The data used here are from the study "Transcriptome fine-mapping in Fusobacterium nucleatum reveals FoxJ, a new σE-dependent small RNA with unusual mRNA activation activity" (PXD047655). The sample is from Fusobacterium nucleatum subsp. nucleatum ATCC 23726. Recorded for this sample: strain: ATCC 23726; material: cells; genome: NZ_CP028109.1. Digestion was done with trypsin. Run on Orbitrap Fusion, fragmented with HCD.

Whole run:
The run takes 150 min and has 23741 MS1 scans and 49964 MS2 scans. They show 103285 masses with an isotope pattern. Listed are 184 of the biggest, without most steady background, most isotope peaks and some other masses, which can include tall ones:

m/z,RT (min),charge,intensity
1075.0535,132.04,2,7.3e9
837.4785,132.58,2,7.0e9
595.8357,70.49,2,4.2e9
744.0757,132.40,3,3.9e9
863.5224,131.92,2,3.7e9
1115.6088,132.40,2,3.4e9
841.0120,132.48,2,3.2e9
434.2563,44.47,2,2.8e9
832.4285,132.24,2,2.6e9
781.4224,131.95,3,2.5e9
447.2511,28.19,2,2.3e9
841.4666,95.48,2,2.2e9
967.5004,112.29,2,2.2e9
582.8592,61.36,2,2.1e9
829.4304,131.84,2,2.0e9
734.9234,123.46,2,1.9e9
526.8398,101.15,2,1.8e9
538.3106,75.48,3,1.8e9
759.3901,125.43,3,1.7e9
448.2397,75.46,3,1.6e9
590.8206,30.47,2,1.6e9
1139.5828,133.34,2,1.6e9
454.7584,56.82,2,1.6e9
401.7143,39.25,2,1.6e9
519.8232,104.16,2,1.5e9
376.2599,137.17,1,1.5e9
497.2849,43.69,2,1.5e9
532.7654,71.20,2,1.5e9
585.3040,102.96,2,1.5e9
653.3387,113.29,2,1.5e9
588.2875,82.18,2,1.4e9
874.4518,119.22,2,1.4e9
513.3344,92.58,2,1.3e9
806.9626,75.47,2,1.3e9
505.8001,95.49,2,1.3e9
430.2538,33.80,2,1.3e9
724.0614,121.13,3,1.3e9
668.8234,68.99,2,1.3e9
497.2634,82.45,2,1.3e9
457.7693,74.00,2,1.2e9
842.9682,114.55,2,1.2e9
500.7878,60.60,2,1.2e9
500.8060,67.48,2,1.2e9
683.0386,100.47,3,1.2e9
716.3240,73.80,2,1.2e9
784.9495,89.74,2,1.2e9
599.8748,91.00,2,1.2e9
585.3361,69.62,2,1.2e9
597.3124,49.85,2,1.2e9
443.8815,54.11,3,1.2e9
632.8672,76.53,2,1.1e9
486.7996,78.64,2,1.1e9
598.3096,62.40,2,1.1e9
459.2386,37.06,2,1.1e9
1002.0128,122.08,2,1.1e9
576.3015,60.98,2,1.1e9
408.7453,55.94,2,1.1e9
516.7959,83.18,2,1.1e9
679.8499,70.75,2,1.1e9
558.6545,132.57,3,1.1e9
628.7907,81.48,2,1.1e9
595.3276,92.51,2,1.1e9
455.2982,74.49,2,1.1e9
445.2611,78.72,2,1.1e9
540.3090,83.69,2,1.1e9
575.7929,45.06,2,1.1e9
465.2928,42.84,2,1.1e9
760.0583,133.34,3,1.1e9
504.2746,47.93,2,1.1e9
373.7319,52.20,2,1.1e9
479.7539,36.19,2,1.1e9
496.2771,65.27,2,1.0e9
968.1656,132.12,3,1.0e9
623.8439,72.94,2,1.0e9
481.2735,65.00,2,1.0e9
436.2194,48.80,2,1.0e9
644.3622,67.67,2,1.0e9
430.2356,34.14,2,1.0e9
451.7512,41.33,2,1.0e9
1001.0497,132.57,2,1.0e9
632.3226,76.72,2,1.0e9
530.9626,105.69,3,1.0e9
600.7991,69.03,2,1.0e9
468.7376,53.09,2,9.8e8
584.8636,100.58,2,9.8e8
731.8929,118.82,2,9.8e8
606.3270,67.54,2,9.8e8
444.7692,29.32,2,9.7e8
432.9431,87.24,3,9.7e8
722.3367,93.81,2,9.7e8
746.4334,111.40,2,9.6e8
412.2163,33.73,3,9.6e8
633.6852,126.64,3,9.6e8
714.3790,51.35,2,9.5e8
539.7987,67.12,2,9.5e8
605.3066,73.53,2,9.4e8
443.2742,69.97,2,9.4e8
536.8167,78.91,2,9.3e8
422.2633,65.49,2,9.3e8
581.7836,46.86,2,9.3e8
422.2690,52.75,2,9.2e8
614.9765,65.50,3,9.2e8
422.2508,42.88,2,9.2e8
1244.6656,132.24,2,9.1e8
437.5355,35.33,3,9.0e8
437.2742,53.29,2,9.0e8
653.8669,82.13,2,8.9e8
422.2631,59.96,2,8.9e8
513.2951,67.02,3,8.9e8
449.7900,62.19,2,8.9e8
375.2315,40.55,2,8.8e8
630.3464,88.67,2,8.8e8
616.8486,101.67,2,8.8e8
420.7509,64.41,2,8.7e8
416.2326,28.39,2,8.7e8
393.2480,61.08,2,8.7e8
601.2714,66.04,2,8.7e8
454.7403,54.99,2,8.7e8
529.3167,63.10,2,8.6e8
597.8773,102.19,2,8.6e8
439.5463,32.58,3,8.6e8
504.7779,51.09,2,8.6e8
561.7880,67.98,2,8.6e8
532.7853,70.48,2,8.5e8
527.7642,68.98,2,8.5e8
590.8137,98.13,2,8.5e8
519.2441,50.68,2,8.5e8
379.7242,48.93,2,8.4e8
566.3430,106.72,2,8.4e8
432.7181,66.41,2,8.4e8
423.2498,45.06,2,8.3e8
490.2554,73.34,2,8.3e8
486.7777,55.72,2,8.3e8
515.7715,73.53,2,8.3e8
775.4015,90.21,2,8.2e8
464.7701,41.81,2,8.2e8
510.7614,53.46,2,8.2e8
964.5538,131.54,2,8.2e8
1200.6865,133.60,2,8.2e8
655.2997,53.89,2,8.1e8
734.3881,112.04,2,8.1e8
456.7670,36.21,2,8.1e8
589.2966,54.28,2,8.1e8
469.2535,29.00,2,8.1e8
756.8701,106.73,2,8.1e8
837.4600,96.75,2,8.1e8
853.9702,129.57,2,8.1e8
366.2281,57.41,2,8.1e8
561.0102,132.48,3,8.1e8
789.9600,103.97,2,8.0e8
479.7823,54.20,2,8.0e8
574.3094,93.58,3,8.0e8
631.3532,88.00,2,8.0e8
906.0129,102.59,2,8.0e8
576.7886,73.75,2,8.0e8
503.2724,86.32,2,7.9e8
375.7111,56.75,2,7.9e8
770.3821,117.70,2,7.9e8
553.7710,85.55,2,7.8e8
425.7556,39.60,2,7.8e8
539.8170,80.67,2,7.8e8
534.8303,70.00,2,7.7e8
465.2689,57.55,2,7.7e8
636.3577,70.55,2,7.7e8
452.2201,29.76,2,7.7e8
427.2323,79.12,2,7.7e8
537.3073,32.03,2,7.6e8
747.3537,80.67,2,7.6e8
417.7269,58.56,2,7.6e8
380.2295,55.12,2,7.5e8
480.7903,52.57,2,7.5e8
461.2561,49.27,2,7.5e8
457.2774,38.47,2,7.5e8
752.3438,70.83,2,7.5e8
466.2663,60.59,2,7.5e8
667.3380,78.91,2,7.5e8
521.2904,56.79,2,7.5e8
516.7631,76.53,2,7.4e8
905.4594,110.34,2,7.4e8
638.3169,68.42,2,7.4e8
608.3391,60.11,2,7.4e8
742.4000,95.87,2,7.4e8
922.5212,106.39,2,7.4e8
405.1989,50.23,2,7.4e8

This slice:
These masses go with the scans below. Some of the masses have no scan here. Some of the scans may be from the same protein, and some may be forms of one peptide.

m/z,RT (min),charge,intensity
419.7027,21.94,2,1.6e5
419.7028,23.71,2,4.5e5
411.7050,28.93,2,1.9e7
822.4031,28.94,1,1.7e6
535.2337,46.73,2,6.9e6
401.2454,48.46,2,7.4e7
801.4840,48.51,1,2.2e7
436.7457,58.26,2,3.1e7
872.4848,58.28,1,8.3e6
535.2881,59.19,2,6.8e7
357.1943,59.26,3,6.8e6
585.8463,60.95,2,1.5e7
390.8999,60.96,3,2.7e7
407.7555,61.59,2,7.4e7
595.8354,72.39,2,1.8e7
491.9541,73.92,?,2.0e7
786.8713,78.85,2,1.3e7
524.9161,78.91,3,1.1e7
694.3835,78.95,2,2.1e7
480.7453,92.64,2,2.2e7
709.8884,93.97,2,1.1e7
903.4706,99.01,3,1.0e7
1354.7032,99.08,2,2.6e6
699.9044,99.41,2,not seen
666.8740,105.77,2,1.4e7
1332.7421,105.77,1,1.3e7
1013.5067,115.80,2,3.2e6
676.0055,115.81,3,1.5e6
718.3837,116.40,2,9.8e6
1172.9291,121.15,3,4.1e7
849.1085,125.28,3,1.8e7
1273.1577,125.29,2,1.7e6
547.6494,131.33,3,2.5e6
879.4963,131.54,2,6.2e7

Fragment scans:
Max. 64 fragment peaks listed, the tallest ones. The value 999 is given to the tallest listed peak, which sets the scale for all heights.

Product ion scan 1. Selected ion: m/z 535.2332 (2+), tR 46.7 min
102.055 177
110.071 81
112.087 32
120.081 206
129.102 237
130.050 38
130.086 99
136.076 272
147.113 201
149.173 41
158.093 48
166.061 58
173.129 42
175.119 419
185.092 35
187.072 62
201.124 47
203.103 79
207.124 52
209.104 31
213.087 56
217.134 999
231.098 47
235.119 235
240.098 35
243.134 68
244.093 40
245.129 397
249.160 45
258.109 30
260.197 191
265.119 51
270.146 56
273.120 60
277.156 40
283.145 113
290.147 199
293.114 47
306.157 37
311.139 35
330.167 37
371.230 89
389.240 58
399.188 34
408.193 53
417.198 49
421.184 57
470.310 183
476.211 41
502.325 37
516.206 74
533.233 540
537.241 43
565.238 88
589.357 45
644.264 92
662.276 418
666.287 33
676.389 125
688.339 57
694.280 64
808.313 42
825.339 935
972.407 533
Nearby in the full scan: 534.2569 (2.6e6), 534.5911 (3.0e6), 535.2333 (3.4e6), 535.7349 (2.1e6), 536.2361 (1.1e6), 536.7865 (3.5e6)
Leading candidate: PFYEGGEDR (99%)
Ions assigned: y(1) = 175.119, y(2) = 290.147, y(4) = 476.211, y(5) = 533.233, y(6) = 662.276, y(7) = 825.339, y(8) = 972.407, b(2) = 245.129, b(3) = 408.193, b(4) = 537.241, y(1)-17 = 158.093, y(2)-17 = 273.120, y(5)-17 = 516.206, y(6)-18 = 644.264, y(7)-17 = 808.313, a(2) = 217.134, int(EG) = 187.072, int(EGG) = 244.093, int(YE-28) = 265.119, int(FY-28) = 283.145, int(YE) = 293.114, int(FY) = 311.139, imm(E) = 102.055, imm(R-17) = 112.087, imm(F) = 120.081, imm(Y) = 136.076

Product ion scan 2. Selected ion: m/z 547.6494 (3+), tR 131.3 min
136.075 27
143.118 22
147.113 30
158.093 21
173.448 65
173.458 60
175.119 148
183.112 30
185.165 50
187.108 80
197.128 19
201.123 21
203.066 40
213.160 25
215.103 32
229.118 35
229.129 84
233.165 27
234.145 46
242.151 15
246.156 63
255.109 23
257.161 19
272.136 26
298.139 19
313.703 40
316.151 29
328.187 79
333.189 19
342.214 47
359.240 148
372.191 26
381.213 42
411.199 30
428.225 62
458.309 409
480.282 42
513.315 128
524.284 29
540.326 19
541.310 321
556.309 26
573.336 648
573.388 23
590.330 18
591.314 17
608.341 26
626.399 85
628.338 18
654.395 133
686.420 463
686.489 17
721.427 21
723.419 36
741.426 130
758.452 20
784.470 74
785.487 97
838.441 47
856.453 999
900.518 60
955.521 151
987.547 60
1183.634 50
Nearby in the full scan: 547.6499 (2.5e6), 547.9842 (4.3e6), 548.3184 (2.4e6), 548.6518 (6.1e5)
Leading candidate: DRVGILSDVLDVIAR (99%)
Ions assigned: y(1) = 175.119, y(2) = 246.156, y(3) = 359.240, y(4) = 458.309, y(5) = 573.336, y(6) = 686.420, y(7) = 785.487, y(8) = 900.518, y(9) = 987.547, b(2) = 272.136, b(4) = 428.225, b(5) = 541.310, b(6) = 654.395, b(7) = 741.426, b(8) = 856.453, b(9) = 955.521, b(11) = 1183.634, y(1)-17 = 158.093, y(2)-17 = 229.129, y(3)-17 = 342.214, y(5)-17 = 556.309, b(2)-17 = 255.109, b(4)-17 = 411.199, b(5)-17 = 524.284, b(7)-18 = 723.419, b(8)-18 = 838.441, a(5) = 513.315, a(6) = 626.399, int(LS-18) = 183.112, int(VL-28) = 185.165, int(DV-28) = 187.108, int(LS) = 201.123, int(SD) = 203.066, int(VL) = 213.160, int(DV) = 215.103, int(LD) = 229.118, int(LSD-18) = 298.139, int(LSD) = 316.151, int(DVL) = 328.187

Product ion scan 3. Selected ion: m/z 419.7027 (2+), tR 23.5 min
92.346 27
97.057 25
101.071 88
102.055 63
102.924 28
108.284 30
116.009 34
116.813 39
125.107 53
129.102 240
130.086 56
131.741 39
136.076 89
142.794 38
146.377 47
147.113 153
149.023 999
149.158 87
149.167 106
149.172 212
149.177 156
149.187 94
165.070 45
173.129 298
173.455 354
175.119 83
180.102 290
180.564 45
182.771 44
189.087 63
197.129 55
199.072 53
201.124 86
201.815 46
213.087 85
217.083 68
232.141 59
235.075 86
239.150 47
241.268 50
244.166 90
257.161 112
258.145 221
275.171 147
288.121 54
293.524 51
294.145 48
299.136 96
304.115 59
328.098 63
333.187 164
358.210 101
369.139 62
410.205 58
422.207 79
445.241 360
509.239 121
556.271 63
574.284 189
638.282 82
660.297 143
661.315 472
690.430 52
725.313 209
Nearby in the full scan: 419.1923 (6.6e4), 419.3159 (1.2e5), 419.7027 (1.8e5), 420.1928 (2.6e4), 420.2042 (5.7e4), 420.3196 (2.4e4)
Leading candidate: LSESM(ox)QK (99%)
Ions assigned: y(1) = 147.113, y(2) = 275.171, y(3) = 422.207, y(4) = 509.239, y(5) = 638.282, y(6) = 725.313, b(2) = 201.124, y(1)-18 = 129.102, y(1)-17 = 130.086, y(2)-18 = 257.161, y(2)-17 = 258.145, y(3)-64 = 358.210, y(4)-64 = 445.241, y(5)-64 = 574.284, y(6)-64 = 661.315, a(2) = 173.129, imm(Q) = 101.071, imm(E) = 102.055

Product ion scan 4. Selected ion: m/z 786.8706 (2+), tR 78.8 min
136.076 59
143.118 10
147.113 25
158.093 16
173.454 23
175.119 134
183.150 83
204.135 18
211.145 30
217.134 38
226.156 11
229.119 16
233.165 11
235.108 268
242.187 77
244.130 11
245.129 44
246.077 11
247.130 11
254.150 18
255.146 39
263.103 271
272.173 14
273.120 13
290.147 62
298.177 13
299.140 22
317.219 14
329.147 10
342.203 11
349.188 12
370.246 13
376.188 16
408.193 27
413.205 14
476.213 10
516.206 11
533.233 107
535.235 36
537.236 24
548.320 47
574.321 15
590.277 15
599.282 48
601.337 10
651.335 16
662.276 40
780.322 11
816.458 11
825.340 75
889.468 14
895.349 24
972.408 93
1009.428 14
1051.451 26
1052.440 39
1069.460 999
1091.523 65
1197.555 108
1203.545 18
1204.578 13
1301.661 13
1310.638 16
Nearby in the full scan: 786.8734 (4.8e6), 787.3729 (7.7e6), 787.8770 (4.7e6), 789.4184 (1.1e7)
Compared with scan 1, the neutral mass is about 503.27 Da heavier. Shared peaks include scan 1's y(1), y(2), y(4), y(5), y(6), y(7) and y(8).
Leading candidate: DFIKPFYEGGEDR (99%)
Ions assigned: y(1) = 175.119, y(2) = 290.147, y(4) = 476.213, y(5) = 533.233, y(6) = 662.276, y(7) = 825.340, y(8) = 972.408, y(9) = 1069.460, y(9)^2+ = 535.235, y(10) = 1197.555, y(10)^2+ = 599.282, y(11) = 1310.638, b(2) = 263.103, b(3) = 376.188, b(5) = 601.337, y(1)-17 = 158.093, y(2)-17 = 273.120, y(5)-17 = 516.206, y(9)-18 = 1051.451, y(9)-17 = 1052.440, y(10)-18^2+ = 590.277, a(2) = 235.108, int(PF-28) = 217.134, int(KP) = 226.156, int(IK) = 242.187, int(PF) = 245.129, int(PFY) = 408.193, int(PFYE) = 537.236, imm(Y) = 136.076

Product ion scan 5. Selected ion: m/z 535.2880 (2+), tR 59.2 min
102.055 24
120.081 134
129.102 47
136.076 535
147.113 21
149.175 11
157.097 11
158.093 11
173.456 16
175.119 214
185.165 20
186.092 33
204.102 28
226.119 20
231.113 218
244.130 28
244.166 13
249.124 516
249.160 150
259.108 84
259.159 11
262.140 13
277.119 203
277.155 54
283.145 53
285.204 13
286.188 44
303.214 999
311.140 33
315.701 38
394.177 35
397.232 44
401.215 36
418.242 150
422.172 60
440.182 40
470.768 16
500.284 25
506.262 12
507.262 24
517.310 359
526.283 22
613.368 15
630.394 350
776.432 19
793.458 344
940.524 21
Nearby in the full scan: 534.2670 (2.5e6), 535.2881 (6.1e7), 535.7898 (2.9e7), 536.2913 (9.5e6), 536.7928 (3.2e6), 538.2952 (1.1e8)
Leading candidate: EFYIVDKR (99%)
Ions assigned: y(1) = 175.119, y(2) = 303.214, y(3) = 418.242, y(4) = 517.310, y(4)^2+ = 259.159, y(5) = 630.394, y(5)^2+ = 315.701, y(6) = 793.458, y(6)^2+ = 397.232, y(7) = 940.524, y(7)^2+ = 470.768, b(2) = 277.119, b(3) = 440.182, y(1)-17 = 158.093, y(2)-18 = 285.204, y(2)-17 = 286.188, y(3)-17 = 401.215, y(4)-17 = 500.284, y(5)-17 = 613.368, y(6)-17 = 776.432, b(2)-18 = 259.108, b(3)-18 = 422.172, a(1) = 102.055, a(2) = 249.124, prec-18^2+ = 526.283, int(DK) = 244.130, int(YI-28) = 249.160, int(YI) = 277.155, int(FY-28) = 283.145, int(FY) = 311.140, imm(F) = 120.081, imm(Y) = 136.076

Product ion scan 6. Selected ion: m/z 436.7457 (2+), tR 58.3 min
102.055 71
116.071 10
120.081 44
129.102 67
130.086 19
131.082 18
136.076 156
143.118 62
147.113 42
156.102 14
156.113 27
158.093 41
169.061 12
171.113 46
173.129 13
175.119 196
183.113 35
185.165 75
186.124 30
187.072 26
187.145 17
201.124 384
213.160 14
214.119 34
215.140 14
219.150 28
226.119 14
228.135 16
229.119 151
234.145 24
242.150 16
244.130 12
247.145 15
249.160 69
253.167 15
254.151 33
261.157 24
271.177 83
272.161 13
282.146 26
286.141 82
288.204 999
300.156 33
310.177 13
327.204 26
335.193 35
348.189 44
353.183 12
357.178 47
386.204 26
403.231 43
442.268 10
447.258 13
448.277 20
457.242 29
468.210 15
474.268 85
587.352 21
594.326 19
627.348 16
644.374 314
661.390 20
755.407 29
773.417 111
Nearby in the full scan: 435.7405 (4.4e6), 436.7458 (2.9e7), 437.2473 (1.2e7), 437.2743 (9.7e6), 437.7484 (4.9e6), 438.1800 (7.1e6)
Leading candidate: VEGIADIR (99%)
Ions assigned: y(1) = 175.119, y(2) = 288.204, y(3) = 403.231, y(4) = 474.268, y(5) = 587.352, y(6) = 644.374, y(7) = 773.417, b(2) = 229.119, b(3) = 286.141, y(1)-17 = 158.093, y(2)-17 = 271.177, y(3)-17 = 386.204, y(4)-17 = 457.242, y(6)-17 = 627.348, y(7)-18 = 755.407, a(2) = 201.124, int(GI-28) = 143.118, int(EG-18) = 169.061, int(GI) = 171.113, int(EG) = 187.072, int(GIA) = 242.150, int(EGI-18) = 282.146, int(EGI) = 300.156, int(GIAD) = 357.178, imm(E) = 102.055
Probable co-eluting peptide: VINVLTSK, 2+, precursor 437.27. Ions: y(1) = 147.113, b(2) = 213.160, y(2) = 234.145, b(3) = 327.204, y(3) = 335.193, y(4) = 448.277, y(6) = 661.390

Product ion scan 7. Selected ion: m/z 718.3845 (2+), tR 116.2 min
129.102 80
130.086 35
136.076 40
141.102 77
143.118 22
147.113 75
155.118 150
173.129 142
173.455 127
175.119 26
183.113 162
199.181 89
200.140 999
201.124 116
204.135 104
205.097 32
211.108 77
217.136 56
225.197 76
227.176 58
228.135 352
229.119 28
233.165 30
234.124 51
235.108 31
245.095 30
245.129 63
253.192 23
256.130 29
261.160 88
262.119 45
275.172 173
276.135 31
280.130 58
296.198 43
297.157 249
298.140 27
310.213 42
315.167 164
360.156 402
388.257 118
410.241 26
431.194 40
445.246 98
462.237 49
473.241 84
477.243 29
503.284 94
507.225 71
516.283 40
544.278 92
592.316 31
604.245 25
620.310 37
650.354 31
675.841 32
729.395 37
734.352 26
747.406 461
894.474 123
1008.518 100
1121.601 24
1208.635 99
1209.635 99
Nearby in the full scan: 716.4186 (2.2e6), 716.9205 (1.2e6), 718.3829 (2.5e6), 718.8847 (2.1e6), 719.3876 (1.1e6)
Leading candidate: NISLNFPFDIAGK (99%)
Ions assigned: y(1) = 147.113, y(2) = 204.135, y(3) = 275.172, y(4) = 388.257, y(5) = 503.284, y(6) = 650.354, y(7) = 747.406, y(8) = 894.474, y(9) = 1008.518, y(10) = 1121.601, y(11) = 1208.635, b(2) = 228.135, b(3) = 315.167, y(1)-18 = 129.102, y(1)-17 = 130.086, y(7)-18 = 729.395, b(2)-17 = 211.108, b(3)-18 = 297.157, b(3)-17 = 298.140, b(4)-18 = 410.241, a(2) = 200.140, int(IS-28) = 173.129, int(IS-18) = 183.113, int(IS) = 201.124, int(FP-28) = 217.136, int(DI) = 229.119, int(NF-28) = 234.124, int(FP) = 245.129, int(NF) = 262.119, int(PFD) = 360.156, int(SLNF) = 462.237, int(PFDI) = 473.241, int(FPFD) = 507.225, int(PFDIA) = 544.278, y(11) isotope = 1209.635

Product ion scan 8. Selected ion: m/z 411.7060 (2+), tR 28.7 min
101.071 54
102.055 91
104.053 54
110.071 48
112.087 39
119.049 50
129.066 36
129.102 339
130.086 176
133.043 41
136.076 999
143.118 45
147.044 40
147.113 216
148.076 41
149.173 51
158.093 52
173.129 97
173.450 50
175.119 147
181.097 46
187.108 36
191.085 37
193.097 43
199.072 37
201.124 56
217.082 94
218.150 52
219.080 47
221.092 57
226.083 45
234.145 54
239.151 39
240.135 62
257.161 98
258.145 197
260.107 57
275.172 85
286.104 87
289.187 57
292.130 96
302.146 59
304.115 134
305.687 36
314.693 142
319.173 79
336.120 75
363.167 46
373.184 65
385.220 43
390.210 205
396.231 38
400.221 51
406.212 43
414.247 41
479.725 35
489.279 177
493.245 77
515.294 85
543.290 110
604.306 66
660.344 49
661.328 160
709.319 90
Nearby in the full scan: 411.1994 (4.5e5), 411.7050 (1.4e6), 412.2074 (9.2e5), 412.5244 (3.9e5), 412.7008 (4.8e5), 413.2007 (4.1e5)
Compared with scan 3, this peptide measures about 15.99 Da lighter. The peaks in common include scan 3's b(2), y(1) and y(2). Moved by the same mass: scan 3's y(3) to 406.212, y(4) to 493.245, y(6) to 709.319.
Leading candidate: LSESMQK (99%)
Ions assigned: y(1) = 147.113, y(2) = 275.172, y(3) = 406.212, y(4) = 493.245, y(6) = 709.319, b(2) = 201.124, y(1)-18 = 129.102, y(1)-17 = 130.086, y(2)-18 = 257.161, y(2)-17 = 258.145, a(2) = 173.129, imm(Q) = 101.071, imm(E) = 102.055, imm(M) = 104.053

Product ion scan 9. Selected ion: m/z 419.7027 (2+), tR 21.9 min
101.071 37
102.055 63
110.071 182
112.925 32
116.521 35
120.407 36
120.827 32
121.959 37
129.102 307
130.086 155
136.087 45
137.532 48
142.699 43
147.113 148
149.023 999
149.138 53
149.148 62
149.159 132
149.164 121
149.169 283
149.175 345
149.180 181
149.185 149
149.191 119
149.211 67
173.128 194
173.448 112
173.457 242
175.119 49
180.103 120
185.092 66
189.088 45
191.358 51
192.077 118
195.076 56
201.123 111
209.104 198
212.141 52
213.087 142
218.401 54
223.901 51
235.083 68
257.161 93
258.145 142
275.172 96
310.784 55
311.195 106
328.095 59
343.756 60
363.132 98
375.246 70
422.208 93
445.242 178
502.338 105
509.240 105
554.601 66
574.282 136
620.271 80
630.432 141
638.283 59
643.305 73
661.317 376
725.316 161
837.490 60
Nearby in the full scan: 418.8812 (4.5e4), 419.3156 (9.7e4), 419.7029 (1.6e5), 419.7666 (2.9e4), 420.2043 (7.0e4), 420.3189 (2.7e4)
Same precursor as scan 3, but 2 min earlier. Recurring here: that scan's b(2), y(1), y(2), y(3), y(4), y(5) and y(6).
Leading candidate: LSESM(ox)QK (99%)
Ions assigned: y(1) = 147.113, y(2) = 275.172, y(3) = 422.208, y(4) = 509.240, y(5) = 638.283, y(6) = 725.316, b(2) = 201.123, y(1)-18 = 129.102, y(1)-17 = 130.086, y(2)-18 = 257.161, y(2)-17 = 258.145, y(4)-64 = 445.242, y(5)-64 = 574.282, y(5)-18 = 620.271, y(6)-64 = 661.317, a(2) = 173.128, imm(Q) = 101.071, imm(E) = 102.055

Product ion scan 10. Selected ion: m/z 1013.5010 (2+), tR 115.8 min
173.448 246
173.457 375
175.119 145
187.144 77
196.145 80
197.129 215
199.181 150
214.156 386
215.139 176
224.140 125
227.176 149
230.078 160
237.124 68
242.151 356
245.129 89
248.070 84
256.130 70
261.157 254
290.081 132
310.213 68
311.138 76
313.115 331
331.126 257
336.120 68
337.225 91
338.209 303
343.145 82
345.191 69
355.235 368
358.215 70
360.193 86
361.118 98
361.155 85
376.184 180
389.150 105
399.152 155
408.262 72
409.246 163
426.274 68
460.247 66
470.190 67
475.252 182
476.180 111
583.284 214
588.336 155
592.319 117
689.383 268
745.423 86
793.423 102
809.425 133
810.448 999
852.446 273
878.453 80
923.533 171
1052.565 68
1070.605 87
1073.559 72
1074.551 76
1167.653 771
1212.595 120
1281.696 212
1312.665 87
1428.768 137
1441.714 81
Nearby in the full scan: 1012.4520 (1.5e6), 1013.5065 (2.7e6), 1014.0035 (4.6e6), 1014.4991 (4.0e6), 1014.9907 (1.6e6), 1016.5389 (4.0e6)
Leading candidate: QLLAC(cam)EVC(cam)SIYTLVDNK (99%)
Ions assigned: y(2) = 261.157, y(3) = 376.184, y(4) = 475.252, y(5) = 588.336, y(6) = 689.383, y(7) = 852.446, y(9) = 1052.565, y(10) = 1212.595, b(2) = 242.151, b(3) = 355.235, b(4) = 426.274, b(2)-18 = 224.140, b(3)-18 = 337.225, b(3)-17 = 338.209, b(4)-18 = 408.262, b(4)-17 = 409.246, a(2) = 214.156, int(C(cam)SI-18) = 343.145, int(AC(cam)E) = 361.118, int(C(cam)SI) = 361.155, int(C(cam)EV) = 389.150, int(EVC(cam)S) = 476.180

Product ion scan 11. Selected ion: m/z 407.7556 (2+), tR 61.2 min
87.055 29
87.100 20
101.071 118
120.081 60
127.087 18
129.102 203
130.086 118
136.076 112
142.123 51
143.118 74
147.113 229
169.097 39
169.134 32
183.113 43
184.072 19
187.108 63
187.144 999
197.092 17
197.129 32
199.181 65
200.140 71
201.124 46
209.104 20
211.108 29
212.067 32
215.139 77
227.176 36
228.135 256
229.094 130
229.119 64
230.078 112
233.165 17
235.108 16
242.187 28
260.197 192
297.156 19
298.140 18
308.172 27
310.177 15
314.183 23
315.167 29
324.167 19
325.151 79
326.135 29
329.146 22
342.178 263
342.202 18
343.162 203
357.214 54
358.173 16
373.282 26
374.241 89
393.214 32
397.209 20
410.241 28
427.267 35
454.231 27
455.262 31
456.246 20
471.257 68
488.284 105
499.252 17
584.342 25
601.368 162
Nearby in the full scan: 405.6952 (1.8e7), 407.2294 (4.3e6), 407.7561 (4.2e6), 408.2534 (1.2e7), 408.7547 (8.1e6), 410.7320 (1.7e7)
Leading candidate: VNDLILK (55%) or something unlisted (45%)
Ions assigned: y(1) = 147.113, y(2) = 260.197, y(3) = 373.282, b(3) = 329.146, y(1)-18 = 129.102, y(1)-17 = 130.086, y(2)-18 = 242.187, b(2)-17 = 197.092, imm(N) = 87.055

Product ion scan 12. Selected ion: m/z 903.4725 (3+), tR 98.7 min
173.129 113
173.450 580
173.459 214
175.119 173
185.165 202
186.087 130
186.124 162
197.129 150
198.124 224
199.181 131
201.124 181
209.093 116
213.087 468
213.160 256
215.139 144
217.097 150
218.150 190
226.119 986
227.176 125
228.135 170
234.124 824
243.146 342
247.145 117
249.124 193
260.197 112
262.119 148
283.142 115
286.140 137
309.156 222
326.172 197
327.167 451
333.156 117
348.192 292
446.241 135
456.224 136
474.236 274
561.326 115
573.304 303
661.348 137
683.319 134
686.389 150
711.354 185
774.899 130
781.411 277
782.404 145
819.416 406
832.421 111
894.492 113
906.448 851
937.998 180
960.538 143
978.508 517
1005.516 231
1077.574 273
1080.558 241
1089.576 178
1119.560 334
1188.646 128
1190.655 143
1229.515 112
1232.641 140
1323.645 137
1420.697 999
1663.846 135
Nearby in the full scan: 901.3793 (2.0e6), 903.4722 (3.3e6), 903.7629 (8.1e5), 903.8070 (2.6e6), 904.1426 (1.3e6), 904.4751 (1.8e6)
Leading candidate: NFPQTFVIVNKPGADGEIGYTELAK (90%)
Ions assigned: y(2) = 218.150, y(5) = 561.326, y(7) = 781.411, y(8) = 894.492, y(10) = 1080.558, y(13) = 1323.645, y(14) = 1420.697, y(15)^2+ = 774.899, y(18)^2+ = 937.998, b(2) = 262.119, y(2)-17 = 201.124, a(2) = 234.124, int(PGA) = 226.119, int(PQT-18) = 309.156, int(PQT) = 327.167, int(TFV) = 348.192, int(FPQT) = 474.236, int(PQTFV) = 573.304, int(PQTFVI) = 686.389

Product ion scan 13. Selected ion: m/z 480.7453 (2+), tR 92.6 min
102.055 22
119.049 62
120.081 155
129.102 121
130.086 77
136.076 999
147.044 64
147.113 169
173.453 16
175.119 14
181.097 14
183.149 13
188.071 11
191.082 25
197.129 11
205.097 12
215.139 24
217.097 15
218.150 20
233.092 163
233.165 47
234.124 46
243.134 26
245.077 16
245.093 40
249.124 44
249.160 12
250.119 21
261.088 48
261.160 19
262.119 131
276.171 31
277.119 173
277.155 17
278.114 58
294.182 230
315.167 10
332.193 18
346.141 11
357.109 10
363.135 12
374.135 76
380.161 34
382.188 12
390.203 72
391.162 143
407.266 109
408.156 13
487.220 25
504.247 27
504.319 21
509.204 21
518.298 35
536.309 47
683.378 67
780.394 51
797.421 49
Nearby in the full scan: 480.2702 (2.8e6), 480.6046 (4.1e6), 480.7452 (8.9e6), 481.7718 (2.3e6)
Leading candidate: YNFELFK (99%)
Ions assigned: y(1) = 147.113, y(2) = 294.182, y(3) = 407.266, y(4) = 536.309, y(5) = 683.378, y(6) = 797.421, b(2) = 278.114, y(1)-18 = 129.102, y(1)-17 = 130.086, y(2)-18 = 276.171, y(2)-17 = 277.155, y(4)-18 = 518.298, y(6)-17 = 780.394, b(2)-17 = 261.088, b(3)-17 = 408.156, a(2) = 250.119, int(EL-28) = 215.139, int(LF-28) = 233.165, int(NF-28) = 234.124, int(EL) = 243.134, int(FE-28) = 249.124, int(LF) = 261.160, int(NF) = 262.119, int(FE) = 277.119, int(FEL) = 390.203, int(NFE) = 391.162, int(NFEL) = 504.247, imm(E) = 102.055, imm(F) = 120.081, imm(Y) = 136.076

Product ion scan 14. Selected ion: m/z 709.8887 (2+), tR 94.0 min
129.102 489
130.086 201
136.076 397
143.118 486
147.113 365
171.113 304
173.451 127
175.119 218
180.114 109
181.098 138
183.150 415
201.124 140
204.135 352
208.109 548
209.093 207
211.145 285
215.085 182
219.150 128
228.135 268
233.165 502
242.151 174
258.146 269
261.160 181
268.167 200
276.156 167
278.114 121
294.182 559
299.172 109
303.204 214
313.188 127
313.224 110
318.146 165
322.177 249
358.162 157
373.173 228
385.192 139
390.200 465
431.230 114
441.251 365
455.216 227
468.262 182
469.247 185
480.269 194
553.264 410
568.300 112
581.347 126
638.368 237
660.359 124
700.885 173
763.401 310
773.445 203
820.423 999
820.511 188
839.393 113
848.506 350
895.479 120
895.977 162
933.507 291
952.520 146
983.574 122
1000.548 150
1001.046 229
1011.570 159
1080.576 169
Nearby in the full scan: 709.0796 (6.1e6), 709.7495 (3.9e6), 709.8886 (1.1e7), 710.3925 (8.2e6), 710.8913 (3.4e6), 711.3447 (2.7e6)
Leading candidate: QPIFIGPLYNEK (99%)
Ions assigned: y(1) = 147.113, y(2) = 276.156, y(3) = 390.200, y(4) = 553.264, y(6) = 763.401, y(7) = 820.423, y(8) = 933.507, y(9) = 1080.576, y(1)-18 = 129.102, y(1)-17 = 130.086, y(2)-18 = 258.146, y(3)-17 = 373.173, b(2)-18 = 208.109, b(2)-17 = 209.093, b(3)-17 = 322.177, b(4)-18 = 468.262, b(4)-17 = 469.247, b(5)-18 = 581.347, b(6)-18 = 638.368, b(8)-18 = 848.506, b(9)-18 = 1011.570, prec-18^2+ = 700.885, int(IG-28) = 143.118, int(IG) = 171.113, int(PI-28) = 183.150, int(PI) = 211.145, int(IF-28) = 233.165, int(IF) = 261.160, int(IGP) = 268.167, int(YN) = 278.114, int(GPLY) = 431.230, imm(Y) = 136.076

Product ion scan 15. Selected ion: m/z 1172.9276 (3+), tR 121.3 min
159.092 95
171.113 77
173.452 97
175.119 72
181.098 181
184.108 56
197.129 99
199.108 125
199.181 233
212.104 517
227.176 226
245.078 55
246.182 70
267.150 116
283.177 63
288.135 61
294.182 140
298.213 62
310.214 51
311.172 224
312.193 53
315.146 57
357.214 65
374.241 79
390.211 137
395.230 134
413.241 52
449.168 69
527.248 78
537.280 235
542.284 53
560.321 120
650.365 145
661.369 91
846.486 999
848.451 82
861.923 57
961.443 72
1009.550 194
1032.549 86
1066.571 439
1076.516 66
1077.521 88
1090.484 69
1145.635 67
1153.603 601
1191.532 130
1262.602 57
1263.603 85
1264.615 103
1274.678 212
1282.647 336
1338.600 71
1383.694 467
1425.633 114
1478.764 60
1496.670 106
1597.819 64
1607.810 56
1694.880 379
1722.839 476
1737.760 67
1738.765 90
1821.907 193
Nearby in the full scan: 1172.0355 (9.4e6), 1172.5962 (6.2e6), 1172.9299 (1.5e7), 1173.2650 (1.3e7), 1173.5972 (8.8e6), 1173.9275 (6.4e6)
Leading candidate: LLASFTENRLEGFEDVPTLTESGYPVIFGSAR at M+1 (70%) or ILASFTDQRLEGFEDVPTLTESGYPVIFGSAR at M+1 (30%)
More than one sequence is compatible with the scan.
Ions assigned (top candidate): y(1) = 175.119, y(4) = 390.211, y(5) = 537.280, y(6) = 650.365, y(8) = 846.486, y(9) = 1009.550, y(10) = 1066.571, y(11) = 1153.603, y(12) = 1282.647, y(13) = 1383.694, y(15) = 1597.819, y(16) = 1694.880, b(2) = 227.176, b(3) = 298.213, b(9) = 1032.549, b(10) = 1145.635, b(11) = 1274.678, b(13) = 1478.764, b(14) = 1607.810, b(15) = 1722.839, b(15)^2+ = 861.923, b(16) = 1821.907, a(2) = 199.181, int(PT-28) = 171.113, int(PT-18) = 181.098, int(VP) = 197.129, int(PT) = 199.108, int(ED) = 245.078, int(PTL-18) = 294.182, int(PVI) = 310.214, int(PTL) = 312.193, int(PTLT) = 413.241, int(GFED) = 449.168, int(PTLTE) = 542.284

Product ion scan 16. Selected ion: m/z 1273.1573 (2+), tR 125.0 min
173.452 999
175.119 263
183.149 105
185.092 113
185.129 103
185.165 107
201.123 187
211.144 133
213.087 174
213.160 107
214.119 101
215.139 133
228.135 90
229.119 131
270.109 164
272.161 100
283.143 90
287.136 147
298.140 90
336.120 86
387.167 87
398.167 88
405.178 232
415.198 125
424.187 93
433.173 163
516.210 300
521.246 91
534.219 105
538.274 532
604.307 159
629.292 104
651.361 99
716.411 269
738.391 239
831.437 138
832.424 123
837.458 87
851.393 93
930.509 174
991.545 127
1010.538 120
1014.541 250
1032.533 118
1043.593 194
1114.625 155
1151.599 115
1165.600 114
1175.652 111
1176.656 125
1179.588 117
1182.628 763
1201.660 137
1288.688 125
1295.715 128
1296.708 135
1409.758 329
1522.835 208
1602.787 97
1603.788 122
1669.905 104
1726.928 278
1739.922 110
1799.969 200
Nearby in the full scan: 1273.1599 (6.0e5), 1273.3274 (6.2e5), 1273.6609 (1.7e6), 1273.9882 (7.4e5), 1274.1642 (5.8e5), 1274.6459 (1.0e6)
Leading candidate: ATPDGYTIGFINLPTFVSLPHER (99%)
Ions assigned: y(1) = 175.119, y(4) = 538.274, y(5) = 651.361, y(6) = 738.391, y(7) = 837.458, y(10) = 1182.628, y(11) = 1295.715, y(12) = 1409.758, y(13) = 1522.835, y(14) = 1669.905, y(15) = 1726.928, y(2)-17 = 287.136, y(4)-17 = 521.246, y(10)-17 = 1165.600, b(5)-18 = 424.187, int(PDG) = 270.109, int(TIG) = 272.161, int(DGY) = 336.120, int(PDGY) = 433.173, int(PDGYT) = 534.219, y(11) isotope = 1296.708

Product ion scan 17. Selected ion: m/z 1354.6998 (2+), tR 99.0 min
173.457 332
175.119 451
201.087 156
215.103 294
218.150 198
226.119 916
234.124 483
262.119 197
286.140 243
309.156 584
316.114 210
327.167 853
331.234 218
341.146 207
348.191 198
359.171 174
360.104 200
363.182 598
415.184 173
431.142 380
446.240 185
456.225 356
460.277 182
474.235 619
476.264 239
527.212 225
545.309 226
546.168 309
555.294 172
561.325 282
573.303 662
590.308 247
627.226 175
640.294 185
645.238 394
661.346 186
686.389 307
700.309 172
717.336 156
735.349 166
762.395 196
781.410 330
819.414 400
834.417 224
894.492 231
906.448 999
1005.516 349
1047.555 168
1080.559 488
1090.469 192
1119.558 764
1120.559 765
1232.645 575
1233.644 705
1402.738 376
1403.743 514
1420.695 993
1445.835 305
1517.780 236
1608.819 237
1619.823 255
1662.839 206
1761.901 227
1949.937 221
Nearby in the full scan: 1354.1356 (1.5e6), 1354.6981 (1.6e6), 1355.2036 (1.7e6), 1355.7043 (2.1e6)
Same neutral mass as scan 12, in a different charge state and at about the same time. Shared peaks include that scan's b(2), y(2), y(5), y(7), y(8), y(10) and y(14).
Leading candidate: NFPQTFVIVNKPGADGEIGYTELAK (99%)
Ions assigned: y(2) = 218.150, y(3) = 331.234, y(4) = 460.277, y(5) = 561.325, y(7) = 781.410, y(8) = 894.492, y(10) = 1080.559, y(14) = 1420.695, y(16) = 1662.839, y(17) = 1761.901, b(2) = 262.119, b(3) = 359.171, b(6) = 735.349, b(7) = 834.417, b(6)-18 = 717.336, a(2) = 234.124, int(PGA) = 226.119, int(PQT-18) = 309.156, int(PQT) = 327.167, int(PGAD) = 341.146, int(TFV) = 348.191, int(DGEI) = 415.184, int(FPQT) = 474.235, int(PGADGE) = 527.212, int(PQTFV) = 573.303, int(PQTFVI) = 686.389

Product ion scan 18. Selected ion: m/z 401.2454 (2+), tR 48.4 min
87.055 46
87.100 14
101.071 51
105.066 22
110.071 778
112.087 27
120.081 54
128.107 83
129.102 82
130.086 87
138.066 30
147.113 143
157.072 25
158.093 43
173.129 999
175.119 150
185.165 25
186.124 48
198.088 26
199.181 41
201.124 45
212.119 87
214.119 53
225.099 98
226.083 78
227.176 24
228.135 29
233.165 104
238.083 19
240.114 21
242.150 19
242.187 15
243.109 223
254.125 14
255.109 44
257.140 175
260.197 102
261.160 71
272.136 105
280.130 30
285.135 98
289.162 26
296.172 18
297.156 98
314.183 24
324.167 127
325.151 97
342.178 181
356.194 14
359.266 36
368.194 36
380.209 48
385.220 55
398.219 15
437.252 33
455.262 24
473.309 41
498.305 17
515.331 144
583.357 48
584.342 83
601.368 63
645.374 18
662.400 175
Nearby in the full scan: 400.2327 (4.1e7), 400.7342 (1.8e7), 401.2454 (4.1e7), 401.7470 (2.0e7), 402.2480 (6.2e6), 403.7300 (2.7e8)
Leading candidate: SIQNVIK (99%)
Ions assigned: y(1) = 147.113, y(2) = 260.197, y(3) = 359.266, y(4) = 473.309, y(5) = 601.368, b(2) = 201.124, y(1)-18 = 129.102, y(1)-17 = 130.086, y(2)-18 = 242.187, y(5)-17 = 584.342, a(2) = 173.129, int(QNV) = 342.178, int(IQN) = 356.194, int(IQNV) = 455.262, imm(N) = 87.055, imm(Q) = 101.071

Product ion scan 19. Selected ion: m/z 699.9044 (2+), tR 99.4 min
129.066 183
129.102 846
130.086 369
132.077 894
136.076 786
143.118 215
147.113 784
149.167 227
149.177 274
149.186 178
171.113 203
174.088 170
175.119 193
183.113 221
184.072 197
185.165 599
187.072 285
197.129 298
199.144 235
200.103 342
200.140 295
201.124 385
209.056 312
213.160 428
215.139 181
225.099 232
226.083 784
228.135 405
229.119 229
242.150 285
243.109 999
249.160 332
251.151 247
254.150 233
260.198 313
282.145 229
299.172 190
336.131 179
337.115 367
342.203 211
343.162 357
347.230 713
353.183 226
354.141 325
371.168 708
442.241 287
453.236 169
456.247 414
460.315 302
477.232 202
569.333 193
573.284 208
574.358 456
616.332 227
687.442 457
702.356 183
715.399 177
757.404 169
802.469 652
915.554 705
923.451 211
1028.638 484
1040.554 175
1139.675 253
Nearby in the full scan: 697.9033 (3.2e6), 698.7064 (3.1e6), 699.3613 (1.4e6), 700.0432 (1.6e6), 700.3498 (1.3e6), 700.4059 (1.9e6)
Leading candidate: NQQLLDINISLK (99%)
Ions assigned: y(1) = 147.113, y(2) = 260.198, y(3) = 347.230, y(4) = 460.315, y(5) = 574.358, y(6) = 687.442, y(7) = 802.469, y(8) = 915.554, y(9) = 1028.638, b(2) = 243.109, b(3) = 371.168, y(1)-18 = 129.102, y(1)-17 = 130.086, y(10)-17 = 1139.675, b(2)-18 = 225.099, b(2)-17 = 226.083, b(3)-17 = 354.141, int(LLD) = 342.203, int(DIN) = 343.162, int(LDIN) = 456.247

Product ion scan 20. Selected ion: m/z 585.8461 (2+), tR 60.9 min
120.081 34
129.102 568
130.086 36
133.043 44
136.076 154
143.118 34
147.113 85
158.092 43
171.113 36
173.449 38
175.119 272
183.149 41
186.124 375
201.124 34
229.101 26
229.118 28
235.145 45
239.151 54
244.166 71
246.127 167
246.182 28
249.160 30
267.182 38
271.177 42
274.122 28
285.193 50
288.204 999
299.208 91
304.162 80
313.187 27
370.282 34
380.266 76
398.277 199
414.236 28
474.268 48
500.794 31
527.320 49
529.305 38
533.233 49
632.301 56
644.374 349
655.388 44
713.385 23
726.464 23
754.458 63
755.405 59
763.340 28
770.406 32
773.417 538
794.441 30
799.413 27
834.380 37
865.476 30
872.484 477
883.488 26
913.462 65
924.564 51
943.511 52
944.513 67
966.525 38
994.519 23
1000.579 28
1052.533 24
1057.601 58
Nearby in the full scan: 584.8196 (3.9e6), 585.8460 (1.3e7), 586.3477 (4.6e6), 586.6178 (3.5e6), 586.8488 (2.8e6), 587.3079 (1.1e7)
Relative to scan 6, this peptide measures about 298.20 Da heavier. The peaks in common include that scan's y(1), y(2), y(4), y(6) and y(7). Shifted by that mass: that scan's b(2) to 527.320 (b(5) here).
Leading candidate: IGKVEGIADIR (99%)
Ions assigned: y(1) = 175.119, y(2) = 288.204, y(4) = 474.268, y(6) = 644.374, y(7) = 773.417, y(8) = 872.484, y(9) = 1000.579, y(9)^2+ = 500.794, y(10) = 1057.601, y(10)^2+ = 529.305, b(2) = 171.113, b(3) = 299.208, b(4) = 398.277, b(5) = 527.320, b(9) = 883.488, y(1)-17 = 158.092, y(2)-17 = 271.177, y(7)-18 = 755.405, b(4)-18 = 380.266, b(9)-18 = 865.476, a(2) = 143.118, a(4) = 370.282, int(GK) = 186.124, int(VE-28) = 201.124, int(VE) = 229.118, int(GKV) = 285.193, int(GKVE) = 414.236

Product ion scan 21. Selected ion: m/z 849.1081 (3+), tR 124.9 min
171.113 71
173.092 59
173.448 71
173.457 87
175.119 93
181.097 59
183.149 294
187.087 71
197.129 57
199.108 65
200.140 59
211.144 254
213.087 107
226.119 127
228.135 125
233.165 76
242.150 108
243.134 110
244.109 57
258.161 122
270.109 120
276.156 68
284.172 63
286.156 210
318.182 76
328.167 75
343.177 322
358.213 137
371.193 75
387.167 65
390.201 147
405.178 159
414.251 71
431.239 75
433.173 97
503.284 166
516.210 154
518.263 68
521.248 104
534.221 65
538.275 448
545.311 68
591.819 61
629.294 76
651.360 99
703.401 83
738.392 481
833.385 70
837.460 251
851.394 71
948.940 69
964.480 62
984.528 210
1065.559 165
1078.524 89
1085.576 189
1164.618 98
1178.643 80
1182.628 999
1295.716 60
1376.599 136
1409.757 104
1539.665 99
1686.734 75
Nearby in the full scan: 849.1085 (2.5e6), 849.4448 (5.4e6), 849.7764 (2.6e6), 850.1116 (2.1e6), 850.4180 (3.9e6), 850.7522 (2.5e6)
Same neutral mass as scan 16, in a different charge state and at about the same time. The peaks in common include that scan's y(1), y(4), y(5), y(6), y(7), y(10), y(11) and y(12).
Leading candidate: ATPDGYTIGFINLPTFVSLPHER (99%)
Ions assigned: y(1) = 175.119, y(4) = 538.275, y(5) = 651.360, y(6) = 738.392, y(7) = 837.460, y(8) = 984.528, y(9) = 1085.576, y(10) = 1182.628, y(10)^2+ = 591.819, y(11) = 1295.716, y(12) = 1409.757, b(2) = 173.092, y(4)-17 = 521.248, y(10)-18 = 1164.618, a(3) = 242.150, int(IG) = 171.113, int(TP-18) = 181.097, int(LP-28) = 183.149, int(TP) = 199.108, int(IN-28) = 200.140, int(LP) = 211.144, int(PD) = 213.087, int(IN) = 228.135, int(PDG) = 270.109, int(IGF) = 318.182, int(PDGY) = 433.173, int(PDGYT) = 534.221
Probable co-eluting peptide: GAIEFLSQFSILNEK, 2+, precursor 848.45. Ions: y(2) = 276.156, b(4) = 371.193, y(3) = 390.201, y(4) = 503.284, b(5) = 518.263, y(6) = 703.401, y(9) = 1065.559, y(10) = 1178.643

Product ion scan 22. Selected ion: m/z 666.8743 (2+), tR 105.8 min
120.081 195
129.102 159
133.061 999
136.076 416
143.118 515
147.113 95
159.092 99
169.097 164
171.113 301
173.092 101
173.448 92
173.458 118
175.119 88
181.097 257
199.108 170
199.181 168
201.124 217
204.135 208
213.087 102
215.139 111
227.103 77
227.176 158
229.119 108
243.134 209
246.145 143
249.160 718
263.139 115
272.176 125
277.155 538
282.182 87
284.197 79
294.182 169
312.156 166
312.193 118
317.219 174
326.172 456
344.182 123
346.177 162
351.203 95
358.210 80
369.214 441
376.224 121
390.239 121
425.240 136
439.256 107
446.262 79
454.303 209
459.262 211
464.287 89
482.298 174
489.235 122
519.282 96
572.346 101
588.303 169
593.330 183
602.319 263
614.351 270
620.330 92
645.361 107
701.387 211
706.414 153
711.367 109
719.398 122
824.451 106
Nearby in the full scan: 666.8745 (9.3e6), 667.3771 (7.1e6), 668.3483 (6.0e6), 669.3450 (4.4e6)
Leading candidate: YIIETVPTLGIN (99%)
Ions assigned: y(1) = 133.061, y(2) = 246.145, y(6) = 614.351, b(2) = 277.155, b(3) = 390.239, b(4) = 519.282, b(5) = 620.330, b(6) = 719.398, y(2)-17 = 229.119, b(5)-18 = 602.319, b(6)-18 = 701.387, a(2) = 249.160, int(LGI) = 284.197, int(PTL-18) = 294.182, int(PTL) = 312.193, int(IET-18) = 326.172, int(IET) = 344.182, int(PTLG) = 369.214, int(PTLGI) = 482.298, imm(Y) = 136.076
Probable co-eluting peptide: GLNNDLLFELGK, 2+, precursor 666.86. Ions: y(1) = 147.113, b(2) = 171.113, y(2) = 204.135, y(3) = 317.219, y(4) = 446.262, y(5) = 593.330, y(6) = 706.414

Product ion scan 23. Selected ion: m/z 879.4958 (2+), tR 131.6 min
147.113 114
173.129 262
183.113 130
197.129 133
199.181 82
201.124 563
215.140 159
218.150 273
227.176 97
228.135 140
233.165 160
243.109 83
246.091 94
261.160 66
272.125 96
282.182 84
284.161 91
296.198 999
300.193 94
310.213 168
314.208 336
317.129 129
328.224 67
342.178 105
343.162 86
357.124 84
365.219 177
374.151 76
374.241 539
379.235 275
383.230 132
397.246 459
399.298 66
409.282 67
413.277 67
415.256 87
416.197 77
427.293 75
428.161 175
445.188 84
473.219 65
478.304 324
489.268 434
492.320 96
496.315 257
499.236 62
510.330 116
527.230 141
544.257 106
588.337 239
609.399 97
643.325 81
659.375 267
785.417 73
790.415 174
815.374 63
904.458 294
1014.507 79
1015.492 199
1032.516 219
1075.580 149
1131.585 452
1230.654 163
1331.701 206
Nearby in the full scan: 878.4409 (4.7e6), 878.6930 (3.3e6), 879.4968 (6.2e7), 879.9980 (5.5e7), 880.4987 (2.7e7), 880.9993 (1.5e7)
Leading candidate: ISILTVVQNMAVDGVAK (99%)
Ions assigned: y(1) = 147.113, y(2) = 218.150, y(4) = 374.241, y(5) = 489.268, y(6) = 588.337, y(7) = 659.375, y(8) = 790.415, y(9) = 904.458, y(10) = 1032.516, y(11) = 1131.585, y(12) = 1230.654, y(13) = 1331.701, b(2) = 201.124, b(3) = 314.208, b(4) = 427.293, y(3)-17 = 300.193, y(10)-18 = 1014.507, y(10)-17 = 1015.492, b(2)-18 = 183.113, b(3)-18 = 296.198, b(4)-18 = 409.282, b(5)-18 = 510.330, b(6)-18 = 609.399, a(2) = 173.129, a(4) = 399.298, int(LT-18) = 197.129, int(IL-28) = 199.181, int(LT) = 215.140, int(IL) = 227.176, int(VQ) = 228.135, int(QN) = 243.109, int(NM) = 246.091, int(VDG) = 272.125, int(ILT-18) = 310.213, int(NMA) = 317.129, int(ILT) = 328.224, int(VQN) = 342.178, int(AVDG) = 343.162, int(QNM) = 374.151, int(LTVV) = 413.277, int(SILT) = 415.256, int(NMAV) = 416.197, int(QNMA) = 445.188, int(VQNM) = 473.219

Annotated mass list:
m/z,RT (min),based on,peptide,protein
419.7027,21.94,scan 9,LSESM(ox)QK,FN1487
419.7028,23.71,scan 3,LSESM(ox)QK,FN1487
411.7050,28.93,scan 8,LSESMQK,FN1487
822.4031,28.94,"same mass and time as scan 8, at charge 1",LSESMQK,FN1487
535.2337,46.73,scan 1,PFYEGGEDR,FN1487
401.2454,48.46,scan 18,SIQNVIK,FN1487
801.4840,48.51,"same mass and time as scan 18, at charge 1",SIQNVIK,FN1487
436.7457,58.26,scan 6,VEGIADIR,FN1487
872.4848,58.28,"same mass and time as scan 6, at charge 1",VEGIADIR,FN1487
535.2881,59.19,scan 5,EFYIVDKR,FN1487
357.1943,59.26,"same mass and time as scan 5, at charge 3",EFYIVDKR,FN1487
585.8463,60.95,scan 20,IGKVEGIADIR,FN1487
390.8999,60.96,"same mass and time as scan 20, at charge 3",IGKVEGIADIR,FN1487
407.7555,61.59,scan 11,VNDLILK (uncertain),"FN1487, if the peptide is right"
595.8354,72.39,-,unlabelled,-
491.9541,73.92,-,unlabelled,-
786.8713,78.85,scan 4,DFIKPFYEGGEDR,FN1487
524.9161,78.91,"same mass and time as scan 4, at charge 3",DFIKPFYEGGEDR,FN1487
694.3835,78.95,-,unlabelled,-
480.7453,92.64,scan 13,YNFELFK,Uncharacterized protein (D5RBX0)
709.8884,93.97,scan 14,QPIFIGPLYNEK,Uncharacterized protein (D5RBX0)
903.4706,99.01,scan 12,NFPQTFVIVNKPGADGEIGYTELAK,Recombinase RecA (D5RCY7)
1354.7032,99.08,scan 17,NFPQTFVIVNKPGADGEIGYTELAK,Recombinase RecA (D5RCY7)
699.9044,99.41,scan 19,NQQLLDINISLK,Uncharacterized protein (D5RBX0)
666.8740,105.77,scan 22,YIIETVPTLGIN,Recombinase RecA (D5RCY7)
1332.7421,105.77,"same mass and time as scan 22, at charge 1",YIIETVPTLGIN,Recombinase RecA (D5RCY7)
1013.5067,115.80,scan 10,QLLAC(cam)EVC(cam)SIYTLVDNK,Uncharacterized protein (D5RBX0)
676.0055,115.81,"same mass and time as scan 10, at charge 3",QLLAC(cam)EVC(cam)SIYTLVDNK,Uncharacterized protein (D5RBX0)
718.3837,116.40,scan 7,NISLNFPFDIAGK,Uncharacterized protein (D5RBX0)
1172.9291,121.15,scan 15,LLASFTENRLEGFEDVPTLTESGYPVIFGSAR at M+1 (uncertain),"Recombinase RecA (D5RCY7), if the peptide is right"
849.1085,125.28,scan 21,ATPDGYTIGFINLPTFVSLPHER,Recombinase RecA (D5RCY7)
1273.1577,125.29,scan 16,ATPDGYTIGFINLPTFVSLPHER,Recombinase RecA (D5RCY7)
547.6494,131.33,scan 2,DRVGILSDVLDVIAR,FN1487
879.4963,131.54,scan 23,ISILTVVQNMAVDGVAK,FN1487

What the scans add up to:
- Scans 1, 2, 3, 4, 5, 6, 8, 9, 18, 20 and 23: 9 peptides of UPF0735 ACT domain-containing protein FN1487 (FN1487, Q8RDM5). These scans cover residues 12-19, 24-30, 61-73, 83-97, 100-116, 123-129 and 138-148 of its 153 residues. Scan 11 may belong here too.
- Scans 7, 10, 13, 14 and 19: 5 peptides of Uncharacterized protein (HMPREF0397_0705, D5RBX0). These scans cover residues 133-144, 182-198, 231-255 and 274-280 of its 295 residues.
- Scans 12, 16, 17, 21 and 22: 3 peptides of Recombinase RecA (HMPREF0397_1072, D5RCY7). These scans cover residues 64-111 and 314-325 of its 325 residues. Scan 15 may belong here too.